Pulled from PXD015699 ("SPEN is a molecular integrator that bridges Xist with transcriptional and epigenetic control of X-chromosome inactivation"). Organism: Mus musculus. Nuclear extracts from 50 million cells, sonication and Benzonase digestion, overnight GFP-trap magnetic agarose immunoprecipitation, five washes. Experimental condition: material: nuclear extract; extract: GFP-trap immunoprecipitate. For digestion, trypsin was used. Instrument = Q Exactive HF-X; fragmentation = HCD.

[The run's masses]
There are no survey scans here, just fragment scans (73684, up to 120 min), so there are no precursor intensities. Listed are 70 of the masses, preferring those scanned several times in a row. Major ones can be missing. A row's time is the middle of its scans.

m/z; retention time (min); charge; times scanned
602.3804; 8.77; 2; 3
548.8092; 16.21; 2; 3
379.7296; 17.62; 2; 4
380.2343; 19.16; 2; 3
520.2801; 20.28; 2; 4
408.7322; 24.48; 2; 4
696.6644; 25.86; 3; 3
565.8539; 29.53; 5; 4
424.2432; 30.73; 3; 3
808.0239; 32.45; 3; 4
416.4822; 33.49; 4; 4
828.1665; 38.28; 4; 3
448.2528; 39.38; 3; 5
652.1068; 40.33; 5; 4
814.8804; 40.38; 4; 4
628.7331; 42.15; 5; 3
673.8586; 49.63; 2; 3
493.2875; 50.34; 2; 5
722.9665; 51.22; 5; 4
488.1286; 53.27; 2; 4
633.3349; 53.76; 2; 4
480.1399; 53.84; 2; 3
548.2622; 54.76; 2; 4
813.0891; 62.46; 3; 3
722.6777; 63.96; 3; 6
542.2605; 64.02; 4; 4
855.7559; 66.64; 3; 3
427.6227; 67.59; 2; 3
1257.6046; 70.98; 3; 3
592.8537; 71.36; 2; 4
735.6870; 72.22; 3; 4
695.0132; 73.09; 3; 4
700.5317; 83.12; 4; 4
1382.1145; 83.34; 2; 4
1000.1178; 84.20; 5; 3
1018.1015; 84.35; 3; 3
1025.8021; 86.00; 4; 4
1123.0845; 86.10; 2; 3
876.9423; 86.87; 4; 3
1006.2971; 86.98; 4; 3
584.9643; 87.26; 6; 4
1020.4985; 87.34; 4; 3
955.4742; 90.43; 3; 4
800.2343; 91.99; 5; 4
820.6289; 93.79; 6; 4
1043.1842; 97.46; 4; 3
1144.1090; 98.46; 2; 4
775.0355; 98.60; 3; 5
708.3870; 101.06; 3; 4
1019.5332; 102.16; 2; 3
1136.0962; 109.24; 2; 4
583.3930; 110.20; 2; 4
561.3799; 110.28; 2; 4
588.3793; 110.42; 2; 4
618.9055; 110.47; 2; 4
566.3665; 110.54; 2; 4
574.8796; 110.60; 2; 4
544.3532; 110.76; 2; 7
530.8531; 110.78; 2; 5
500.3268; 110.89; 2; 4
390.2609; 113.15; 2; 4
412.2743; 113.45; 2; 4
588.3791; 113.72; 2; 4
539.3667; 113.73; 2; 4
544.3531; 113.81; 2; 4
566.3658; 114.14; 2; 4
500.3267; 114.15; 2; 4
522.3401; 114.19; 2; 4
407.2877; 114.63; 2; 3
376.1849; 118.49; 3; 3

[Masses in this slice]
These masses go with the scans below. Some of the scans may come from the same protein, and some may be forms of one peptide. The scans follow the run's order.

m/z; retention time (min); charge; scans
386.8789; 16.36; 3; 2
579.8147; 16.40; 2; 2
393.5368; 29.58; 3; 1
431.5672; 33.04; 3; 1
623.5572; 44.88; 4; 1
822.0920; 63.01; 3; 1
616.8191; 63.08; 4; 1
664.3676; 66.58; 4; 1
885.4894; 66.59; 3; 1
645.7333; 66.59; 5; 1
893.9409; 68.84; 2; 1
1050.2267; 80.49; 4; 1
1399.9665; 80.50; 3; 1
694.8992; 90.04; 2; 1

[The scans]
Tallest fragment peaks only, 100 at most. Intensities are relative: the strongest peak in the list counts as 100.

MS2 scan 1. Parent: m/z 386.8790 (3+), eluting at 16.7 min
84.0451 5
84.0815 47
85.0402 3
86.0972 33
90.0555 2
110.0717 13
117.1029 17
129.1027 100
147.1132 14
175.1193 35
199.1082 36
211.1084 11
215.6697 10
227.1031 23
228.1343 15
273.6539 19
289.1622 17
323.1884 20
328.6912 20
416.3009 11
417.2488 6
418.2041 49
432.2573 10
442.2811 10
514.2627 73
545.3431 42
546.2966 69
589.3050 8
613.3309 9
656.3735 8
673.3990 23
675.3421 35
Rank 1: IREDVKENR 99%
From: M-phase phosphoprotein 8 (Mphosph8, Q3TYA6)
Ion assignments: y(1) 175.1193, y(2) 289.1622, y(3) 418.2041, y(4) 546.2966, y(4)^2 273.6539, y(5)^2 323.1884, b(4) 514.2627, b(5) 613.3309, imm. E-H2O 84.0451, imm. K-NH3 84.0815, imm. L/I 86.0972

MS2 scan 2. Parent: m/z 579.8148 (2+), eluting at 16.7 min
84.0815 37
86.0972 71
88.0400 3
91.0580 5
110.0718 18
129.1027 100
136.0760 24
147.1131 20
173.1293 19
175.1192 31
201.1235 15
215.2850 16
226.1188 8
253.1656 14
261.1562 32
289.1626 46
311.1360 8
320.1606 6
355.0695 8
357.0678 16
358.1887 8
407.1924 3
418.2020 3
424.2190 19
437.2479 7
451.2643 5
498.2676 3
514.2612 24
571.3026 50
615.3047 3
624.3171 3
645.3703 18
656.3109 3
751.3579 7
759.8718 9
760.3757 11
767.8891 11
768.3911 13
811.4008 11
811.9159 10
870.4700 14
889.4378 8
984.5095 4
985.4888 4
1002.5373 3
The same neutral mass as scan 1, in a different charge state and at about the same time. The peaks in common include scan 1's b(4), y(1), y(2) and y(3).
Rank 1: IREDVKENR 99%
From: M-phase phosphoprotein 8 (Mphosph8, Q3TYA6)
Ion assignments: y(1) 175.1192, y(2) 289.1626, y(3) 418.2020, y(5) 645.3703, y(7) 889.4378, b(4) 514.2612, b(7) 870.4700, b(8) 984.5095, b(2)-NH3 253.1656, precursor-NH3^2 571.3026, imm. K-NH3 84.0815, imm. L/I 86.0972, imm. D 88.0400

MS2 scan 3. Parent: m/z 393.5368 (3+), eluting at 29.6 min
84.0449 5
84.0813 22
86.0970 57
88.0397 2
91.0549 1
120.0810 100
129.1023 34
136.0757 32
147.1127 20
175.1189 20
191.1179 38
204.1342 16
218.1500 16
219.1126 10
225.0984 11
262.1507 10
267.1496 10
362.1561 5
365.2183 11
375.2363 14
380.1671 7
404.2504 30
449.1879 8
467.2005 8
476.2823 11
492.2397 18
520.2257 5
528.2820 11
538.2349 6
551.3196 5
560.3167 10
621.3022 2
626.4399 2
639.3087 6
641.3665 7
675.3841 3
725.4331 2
Rank 1: HQNSALYFAK 99%
From: M-phase phosphoprotein 8 (Mphosph8, Q3TYA6)
Ion assignments: y(1) 147.1127, y(2) 218.1500, y(3) 365.2183, y(4) 528.2820, y(5) 641.3665, y(7)^3 267.1496, b(3) 380.1671, b(4) 467.2005, b(5) 538.2349, y(1)-H2O 129.1023, b(3)-H2O 362.1561, b(4)-H2O 449.1879, b(4)-H2O^2 225.0984, b(5)-H2O 520.2257, internal FA-CO 191.1179, internal FA 219.1126, imm. Q-NH3 84.0449, imm. K-NH3 84.0813, imm. L/I 86.0970, imm. F 120.0810, imm. Y 136.0757

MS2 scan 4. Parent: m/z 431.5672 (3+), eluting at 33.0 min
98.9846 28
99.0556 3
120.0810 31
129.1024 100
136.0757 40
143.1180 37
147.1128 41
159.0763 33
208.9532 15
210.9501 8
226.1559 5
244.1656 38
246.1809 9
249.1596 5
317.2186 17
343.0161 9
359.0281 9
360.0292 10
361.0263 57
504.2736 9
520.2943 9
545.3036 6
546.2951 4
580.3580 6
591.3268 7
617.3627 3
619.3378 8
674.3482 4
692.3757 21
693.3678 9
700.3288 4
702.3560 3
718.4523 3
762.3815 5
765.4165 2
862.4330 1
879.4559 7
Rank 1: DAVKNGDYIAVK 99%
From: M-phase phosphoprotein 8 (Mphosph8, Q3TYA6)
Ion assignments: y(1) 147.1128, y(2) 246.1809, y(3) 317.2186, y(7) 765.4165, y(8) 879.4559, b(7) 700.3288, y(1)-H2O 129.1024, y(8)-NH3 862.4330, y(10)-NH3^2 545.3036, a(2) 159.0763, imm. Y 136.0757

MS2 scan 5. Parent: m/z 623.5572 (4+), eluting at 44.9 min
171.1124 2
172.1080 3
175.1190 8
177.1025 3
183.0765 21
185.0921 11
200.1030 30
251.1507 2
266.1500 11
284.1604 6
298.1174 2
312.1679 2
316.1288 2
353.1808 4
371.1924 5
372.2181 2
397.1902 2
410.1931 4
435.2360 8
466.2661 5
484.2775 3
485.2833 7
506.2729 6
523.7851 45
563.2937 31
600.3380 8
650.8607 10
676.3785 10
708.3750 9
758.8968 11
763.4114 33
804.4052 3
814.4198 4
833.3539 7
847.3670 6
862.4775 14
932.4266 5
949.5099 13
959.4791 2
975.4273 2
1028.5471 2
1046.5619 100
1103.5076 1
Rank 1: TGYHGPAYQTDTSAAQVPFARPR 90%
From: Scm-like with four MBT domains protein 2 (Sfmbt2, Q5DTW2)
Ion assignments: y(1) 175.1190, y(6)^2 372.2181, y(11)^2 600.3380, y(12)^2 650.8607, y(13)^2 708.3750, y(14)^2 758.8968, y(14)^3 506.2729, b(8) 847.3670, b(9) 975.4273, y(15)-NH3^2 814.4198
Apparently also in the isolation window: AQPSVSLGAPYR, charge 2, m/z 623.33; its peaks: b(2) 200.1030, y(3) 435.2360, y(5) 563.2937, y(6) 676.3785, y(7) 763.4114, y(8) 862.4775, y(9) 949.5099, y(10) 1046.5619

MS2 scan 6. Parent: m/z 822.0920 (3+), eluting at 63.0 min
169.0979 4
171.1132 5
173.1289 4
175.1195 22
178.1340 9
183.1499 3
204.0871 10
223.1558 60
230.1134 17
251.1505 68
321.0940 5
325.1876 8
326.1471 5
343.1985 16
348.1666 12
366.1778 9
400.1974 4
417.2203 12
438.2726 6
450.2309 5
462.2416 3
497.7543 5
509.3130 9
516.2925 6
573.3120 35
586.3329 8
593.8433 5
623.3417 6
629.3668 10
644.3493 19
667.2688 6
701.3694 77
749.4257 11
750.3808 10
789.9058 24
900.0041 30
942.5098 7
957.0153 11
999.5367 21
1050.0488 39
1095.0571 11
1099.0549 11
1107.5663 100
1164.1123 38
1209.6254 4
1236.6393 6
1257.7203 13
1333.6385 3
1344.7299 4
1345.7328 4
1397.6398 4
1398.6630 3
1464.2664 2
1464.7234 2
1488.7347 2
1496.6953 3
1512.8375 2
Rank 1: HLDGEDEPFITTNRIPNNLLR 90%
From: M-phase phosphoprotein 8 (Mphosph8, Q3TYA6)
Ion assignments: y(1) 175.1195, y(5) 629.3668, y(16)^2 957.0153, y(18)^2 1050.0488, y(19)^2 1107.5663, y(20)^2 1164.1123, b(2) 251.1505, b(3) 366.1778, b(6) 667.2688, y(19)-NH3^2 1099.0549, b(3)-H2O 348.1666, a(2) 223.1558, internal IPN 325.1876, internal PNN 326.1471

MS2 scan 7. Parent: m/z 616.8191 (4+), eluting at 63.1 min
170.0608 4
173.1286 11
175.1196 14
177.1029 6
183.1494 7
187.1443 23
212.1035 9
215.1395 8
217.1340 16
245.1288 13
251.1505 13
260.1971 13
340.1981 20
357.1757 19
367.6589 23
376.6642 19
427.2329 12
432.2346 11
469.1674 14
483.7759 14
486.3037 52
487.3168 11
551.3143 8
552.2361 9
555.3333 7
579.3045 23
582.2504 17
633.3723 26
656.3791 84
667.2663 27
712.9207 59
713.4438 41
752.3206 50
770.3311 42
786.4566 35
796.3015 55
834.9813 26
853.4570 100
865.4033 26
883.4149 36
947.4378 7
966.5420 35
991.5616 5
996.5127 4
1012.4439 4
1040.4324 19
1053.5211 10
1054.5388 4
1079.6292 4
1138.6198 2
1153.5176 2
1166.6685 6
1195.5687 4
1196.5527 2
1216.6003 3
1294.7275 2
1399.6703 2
The same neutral mass as scan 6, in a different charge state and at about the same time. The peaks in common include scan 6's b(2), b(6) and y(1).
Rank 1: HLDGEDEPFITTNRIPNNLLR 99%
From: M-phase phosphoprotein 8 (Mphosph8, Q3TYA6)
Ion assignments: y(1) 175.1196, y(9)^2 555.3333, y(11)^2 656.3791, y(12)^2 712.9207, y(13)^2 786.4566, y(14)^2 834.9813, b(2) 251.1505, b(4)^2 212.1035, b(5) 552.2361, b(6) 667.2663, b(9) 1040.4324, b(10) 1153.5176, y(11)-NH3 1294.7275, a(9) 1012.4439

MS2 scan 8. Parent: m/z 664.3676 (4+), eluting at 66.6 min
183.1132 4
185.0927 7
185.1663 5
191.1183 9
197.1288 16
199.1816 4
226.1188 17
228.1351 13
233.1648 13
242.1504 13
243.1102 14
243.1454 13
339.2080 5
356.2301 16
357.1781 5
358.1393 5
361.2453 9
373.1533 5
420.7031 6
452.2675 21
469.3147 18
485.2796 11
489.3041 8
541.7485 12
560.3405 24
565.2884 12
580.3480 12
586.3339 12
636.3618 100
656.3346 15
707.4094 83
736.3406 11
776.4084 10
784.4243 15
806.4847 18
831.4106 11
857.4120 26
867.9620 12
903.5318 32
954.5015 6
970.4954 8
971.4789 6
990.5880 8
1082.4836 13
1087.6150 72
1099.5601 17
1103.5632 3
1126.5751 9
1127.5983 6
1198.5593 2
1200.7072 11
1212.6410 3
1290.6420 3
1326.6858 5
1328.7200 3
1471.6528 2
Rank 1: NQDKGISNLELNKLPSPVFAQTLK 99%
From: M-phase phosphoprotein 8 (Mphosph8, Q3TYA6)
Ion assignments: y(3) 361.2453, y(4) 489.3041, y(5) 560.3405, y(6) 707.4094, y(7) 806.4847, y(8) 903.5318, y(8)^2 452.2675, y(10) 1087.6150, y(11) 1200.7072, b(2) 243.1102, b(3) 358.1393, b(6) 656.3346, b(8) 857.4120, b(9) 970.4954, b(11) 1212.6410, b(12) 1326.6858, b(14)^2 784.4243, b(8)-NH3^2 420.7031, b(10)-NH3^2 541.7485, b(16)-NH3^2 867.9620, internal PS 185.0927, internal PV 197.1288, internal NL 228.1351, internal NK 243.1454, internal LNK 356.2301, internal NLE 357.1781, internal LNKL 469.3147

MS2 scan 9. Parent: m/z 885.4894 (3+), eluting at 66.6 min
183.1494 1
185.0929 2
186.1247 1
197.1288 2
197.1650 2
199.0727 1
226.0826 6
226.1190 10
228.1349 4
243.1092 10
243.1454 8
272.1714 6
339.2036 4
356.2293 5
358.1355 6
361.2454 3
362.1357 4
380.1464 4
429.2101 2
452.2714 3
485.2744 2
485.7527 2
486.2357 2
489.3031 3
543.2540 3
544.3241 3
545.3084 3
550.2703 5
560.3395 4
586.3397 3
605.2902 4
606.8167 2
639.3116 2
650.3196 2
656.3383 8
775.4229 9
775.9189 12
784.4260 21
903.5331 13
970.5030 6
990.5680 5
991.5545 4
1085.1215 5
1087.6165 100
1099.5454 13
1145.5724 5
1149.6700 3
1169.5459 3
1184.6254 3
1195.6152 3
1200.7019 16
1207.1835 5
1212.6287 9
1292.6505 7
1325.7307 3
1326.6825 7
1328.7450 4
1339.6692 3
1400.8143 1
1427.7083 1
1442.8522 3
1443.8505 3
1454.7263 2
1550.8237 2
The same neutral mass as scan 8, at another charge and at about the same time. Shared peaks include scan 8's b(14)^2, y(3), y(4), y(5), y(8), y(8)^2, y(10) and y(11).
Rank 1: NQDKGISNLELNKLPSPVFAQTLK 99%
From: M-phase phosphoprotein 8 (Mphosph8, Q3TYA6)
Ion assignments: y(3) 361.2454, y(4) 489.3031, y(5) 560.3395, y(8) 903.5331, y(8)^2 452.2714, y(9) 990.5680, y(10) 1087.6165, y(11) 1200.7019, y(13) 1442.8522, y(20)^2 1085.1215, b(2) 243.1092, b(3) 358.1355, b(4) 486.2357, b(5) 543.2540, b(6) 656.3383, b(8)^2 429.2101, b(9) 970.5030, b(9)^2 485.7527, b(10) 1099.5454, b(10)^2 550.2703, b(11) 1212.6287, b(11)^2 606.8167, b(12) 1326.6825, b(14)^2 784.4260, y(18)-NH3^2 991.5545, b(2)-NH3 226.0826, b(6)-NH3 639.3116, b(11)-NH3 1195.6152, b(14)-NH3 1550.8237, b(14)-H2O^2 775.4229, b(14)-NH3^2 775.9189, a(11) 1184.6254, internal PS 185.0929, internal KG 186.1247, internal PV 197.1288, internal NL 228.1349, internal NK 243.1454, internal LNK 356.2293, internal ELNK 485.2744, y(13) iso1 1443.8505

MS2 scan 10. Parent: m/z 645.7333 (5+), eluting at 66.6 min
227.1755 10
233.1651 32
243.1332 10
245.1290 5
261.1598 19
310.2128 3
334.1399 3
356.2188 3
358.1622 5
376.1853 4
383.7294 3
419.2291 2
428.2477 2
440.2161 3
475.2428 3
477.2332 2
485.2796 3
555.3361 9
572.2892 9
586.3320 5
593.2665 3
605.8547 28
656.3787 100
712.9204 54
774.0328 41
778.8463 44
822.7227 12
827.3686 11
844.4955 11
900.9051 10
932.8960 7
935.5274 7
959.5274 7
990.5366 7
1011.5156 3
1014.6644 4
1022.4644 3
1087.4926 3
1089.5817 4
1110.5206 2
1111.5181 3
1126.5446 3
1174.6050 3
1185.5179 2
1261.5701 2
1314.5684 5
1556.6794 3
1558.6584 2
Against scan 7, this peptide measures about 760.38 Da heavier. Shared peaks include that scan's y(9)^2, y(11)^2 and y(12)^2. Shifted by that mass: that scan's b(2) to 1011.5156 (b(8) here).
Rank 1: LEDFQKHLDGEDEPFITTNRIPNNLLR 90%
From: M-phase phosphoprotein 8 (Mphosph8, Q3TYA6)
Ion assignments: y(9)^2 555.3361, y(10)^2 605.8547, y(11)^2 656.3787, y(12)^2 712.9204, b(2) 243.1332, b(3) 358.1622, b(8) 1011.5156, b(9) 1126.5446, b(9)^3 376.1853, b(13) 1556.6794, b(13)^2 778.8463, b(14)^2 827.3686, b(15)^2 900.9051, internal LL 227.1755, internal FI-CO 233.1651, internal PF 245.1290, internal FI 261.1598, internal TNRI 485.2796

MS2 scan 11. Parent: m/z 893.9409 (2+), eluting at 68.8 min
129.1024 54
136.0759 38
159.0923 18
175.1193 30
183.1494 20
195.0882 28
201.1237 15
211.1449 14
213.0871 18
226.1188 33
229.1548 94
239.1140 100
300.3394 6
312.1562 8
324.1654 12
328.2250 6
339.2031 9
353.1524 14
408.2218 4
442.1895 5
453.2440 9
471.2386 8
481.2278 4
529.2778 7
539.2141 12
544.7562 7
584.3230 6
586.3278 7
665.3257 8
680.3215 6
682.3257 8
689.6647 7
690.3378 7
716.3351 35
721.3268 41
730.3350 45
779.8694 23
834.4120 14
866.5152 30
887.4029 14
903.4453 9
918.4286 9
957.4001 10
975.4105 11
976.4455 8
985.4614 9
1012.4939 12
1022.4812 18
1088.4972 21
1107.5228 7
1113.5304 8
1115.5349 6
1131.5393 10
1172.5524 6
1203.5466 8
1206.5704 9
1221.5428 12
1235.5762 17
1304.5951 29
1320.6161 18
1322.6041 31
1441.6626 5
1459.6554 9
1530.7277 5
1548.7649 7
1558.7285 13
Rank 1: THNGESVSYLFSHVPL 99%
From: Ribose-phosphate pyrophosphokinase 1 (Prps1, Q9D7G0) (or a close relative)
Ion assignments: y(2) 229.1548, y(3) 328.2250, y(14) 1548.7649, b(2) 239.1140, b(3) 353.1524, b(5) 539.2141, b(9) 975.4105, b(10) 1088.4972, b(10)^2 544.7562, b(11) 1235.5762, b(12) 1322.6041, b(13) 1459.6554, b(13)^2 730.3350, b(14) 1558.7285, b(14)^2 779.8694, y(2)-H2O 211.1449, y(15)-H2O^2 834.4120, b(9)-H2O 957.4001, b(12)-H2O 1304.5951, b(13)-H2O 1441.6626, b(13)-H2O^2 721.3268, a(14) 1530.7277, internal SHV 324.1654, internal FSHV 471.2386, imm. Y 136.0759

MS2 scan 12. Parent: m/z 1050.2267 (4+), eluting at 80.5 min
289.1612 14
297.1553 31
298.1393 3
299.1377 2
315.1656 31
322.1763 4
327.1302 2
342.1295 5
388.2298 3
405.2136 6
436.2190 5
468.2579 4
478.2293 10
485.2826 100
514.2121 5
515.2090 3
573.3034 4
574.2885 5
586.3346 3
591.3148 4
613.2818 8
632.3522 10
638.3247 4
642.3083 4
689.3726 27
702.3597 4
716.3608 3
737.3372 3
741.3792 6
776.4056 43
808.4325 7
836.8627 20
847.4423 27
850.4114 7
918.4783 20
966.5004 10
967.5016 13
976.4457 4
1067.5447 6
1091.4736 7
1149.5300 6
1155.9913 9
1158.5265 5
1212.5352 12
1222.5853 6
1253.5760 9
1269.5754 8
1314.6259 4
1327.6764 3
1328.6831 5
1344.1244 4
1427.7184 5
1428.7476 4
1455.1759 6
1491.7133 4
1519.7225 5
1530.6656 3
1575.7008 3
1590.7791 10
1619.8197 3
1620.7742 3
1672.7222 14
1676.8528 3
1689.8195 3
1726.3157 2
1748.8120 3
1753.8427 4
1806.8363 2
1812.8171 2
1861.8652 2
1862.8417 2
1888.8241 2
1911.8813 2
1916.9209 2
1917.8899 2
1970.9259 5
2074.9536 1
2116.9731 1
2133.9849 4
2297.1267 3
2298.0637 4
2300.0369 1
Rank 1: YIESPLESESPNDSLILEDDSEDFISDNREENQNVR 60%
From: M-phase phosphoprotein 8 (Mphosph8, Q3TYA6), if the peptide is right
Ion assignments: y(3) 388.2298, y(13) 1620.7742, y(16)^2 976.4457, y(18)^2 1091.4736, y(19)^2 1155.9913, y(20)^2 1212.5352, y(27)^2 1575.7008, b(14)-H2O 1530.6656

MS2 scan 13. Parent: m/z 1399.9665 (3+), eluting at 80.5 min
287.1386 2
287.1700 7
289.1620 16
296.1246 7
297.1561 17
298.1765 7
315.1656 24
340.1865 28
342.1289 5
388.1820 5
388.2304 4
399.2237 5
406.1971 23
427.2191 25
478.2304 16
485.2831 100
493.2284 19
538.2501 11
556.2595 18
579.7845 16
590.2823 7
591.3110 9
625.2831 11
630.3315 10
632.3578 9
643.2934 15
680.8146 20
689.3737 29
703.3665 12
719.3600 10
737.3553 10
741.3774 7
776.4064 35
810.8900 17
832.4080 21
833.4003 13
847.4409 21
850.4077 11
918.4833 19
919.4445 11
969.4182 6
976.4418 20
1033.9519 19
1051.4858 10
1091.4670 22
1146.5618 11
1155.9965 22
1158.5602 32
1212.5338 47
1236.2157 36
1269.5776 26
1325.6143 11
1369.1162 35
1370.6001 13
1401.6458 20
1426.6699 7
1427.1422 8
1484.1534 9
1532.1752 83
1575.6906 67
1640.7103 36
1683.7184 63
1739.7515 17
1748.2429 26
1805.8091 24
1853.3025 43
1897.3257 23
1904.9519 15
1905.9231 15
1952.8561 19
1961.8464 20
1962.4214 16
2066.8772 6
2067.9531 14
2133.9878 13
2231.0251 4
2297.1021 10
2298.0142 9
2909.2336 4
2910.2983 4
Rank 1: YIESPLESESPNDSLILEDDSEDFISDNREENQNVR 99%
From: M-phase phosphoprotein 8 (Mphosph8, Q3TYA6)
Ion assignments: y(3) 388.2304, y(5) 630.3315, y(9) 1158.5602, y(9)^2 579.7845, y(11)^2 680.8146, y(12)^2 737.3553, y(13)^2 810.8900, y(16)^2 976.4418, y(17)^2 1033.9519, y(18)^2 1091.4670, y(19)^2 1155.9965, y(20)^2 1212.5338, y(22)^2 1325.6143, y(23)^2 1369.1162, y(26)^2 1532.1752, y(27)^2 1575.6906, b(3) 406.1971, b(4) 493.2284, b(5) 590.2823, b(6) 703.3665, b(7) 832.4080, b(8) 919.4445, y(30)-NH3^2 1739.7515, y(34)-NH3^2 1952.8561, b(3)-H2O 388.1820, b(33)-NH3^2 1897.3257, internal SPL 298.1765, internal PLE 340.1865, internal IESP 427.2191, internal PLESE 556.2595, internal PLESES 643.2934

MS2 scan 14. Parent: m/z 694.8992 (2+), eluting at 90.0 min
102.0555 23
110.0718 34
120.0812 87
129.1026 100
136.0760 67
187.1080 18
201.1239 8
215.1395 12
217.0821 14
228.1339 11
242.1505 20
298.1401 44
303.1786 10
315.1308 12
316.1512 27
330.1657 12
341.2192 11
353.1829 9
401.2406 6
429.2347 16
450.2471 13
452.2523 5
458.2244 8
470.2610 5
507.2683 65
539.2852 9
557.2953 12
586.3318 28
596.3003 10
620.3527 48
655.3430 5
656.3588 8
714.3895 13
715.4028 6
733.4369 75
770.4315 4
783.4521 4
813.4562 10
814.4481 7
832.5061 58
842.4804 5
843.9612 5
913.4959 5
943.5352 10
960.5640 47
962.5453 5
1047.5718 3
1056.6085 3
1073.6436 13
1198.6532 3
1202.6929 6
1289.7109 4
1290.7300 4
Rank 1: VSELQVLLGFAGR 99%
From: E3 SUMO-protein ligase PIAS2 (Pias2, Q8C5D8) (or a close relative)
Ion assignments: y(3) 303.1786, y(4) 450.2471, y(5) 507.2683, y(6) 620.3527, y(7) 733.4369, y(8) 832.5061, y(9) 960.5640, y(10) 1073.6436, y(11) 1202.6929, b(2) 187.1080, b(3) 316.1512, b(4) 429.2347, b(5) 557.2953, b(6) 656.3588, y(9)-NH3 943.5352, b(3)-H2O 298.1401, b(5)-H2O 539.2852, a(4) 401.2406, internal SE 217.0821, internal QV 228.1339, internal LQ 242.1505, internal SEL 330.1657, internal LQV 341.2192, internal SELQ 458.2244, internal ELQV 470.2610, imm. E 102.0555, imm. F 120.0812

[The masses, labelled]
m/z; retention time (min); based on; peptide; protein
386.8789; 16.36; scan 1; IREDVKENR; Mphosph8
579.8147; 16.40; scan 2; IREDVKENR; Mphosph8
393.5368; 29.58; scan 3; HQNSALYFAK; Mphosph8
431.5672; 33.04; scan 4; DAVKNGDYIAVK; Mphosph8
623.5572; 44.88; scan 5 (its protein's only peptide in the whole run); TGYHGPAYQTDTSAAQVPFARPR; Sfmbt2 (rests on one peptide)
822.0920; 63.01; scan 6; HLDGEDEPFITTNRIPNNLLR; Mphosph8
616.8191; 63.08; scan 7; HLDGEDEPFITTNRIPNNLLR; Mphosph8
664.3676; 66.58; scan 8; NQDKGISNLELNKLPSPVFAQTLK; Mphosph8
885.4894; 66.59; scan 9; NQDKGISNLELNKLPSPVFAQTLK; Mphosph8
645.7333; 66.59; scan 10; LEDFQKHLDGEDEPFITTNRIPNNLLR; Mphosph8
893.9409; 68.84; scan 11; THNGESVSYLFSHVPL; Prps1 (or a close relative)
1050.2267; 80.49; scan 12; YIESPLESESPNDSLILEDDSEDFISDNREENQNVR (uncertain); Mphosph8, if the peptide is right
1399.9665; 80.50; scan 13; YIESPLESESPNDSLILEDDSEDFISDNREENQNVR; Mphosph8
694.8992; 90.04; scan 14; VSELQVLLGFAGR; Pias2 (or a close relative)

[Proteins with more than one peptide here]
- Scans 1, 2, 3, 4, 6, 7, 8, 9, 10 and 13: 7 peptides of M-phase phosphoprotein 8 (Mphosph8, Q3TYA6). These scans cover residues 243-251, 258-293, 364-387, 543-581 and 697-706 of its 858 residues. Scan 12 may belong here too.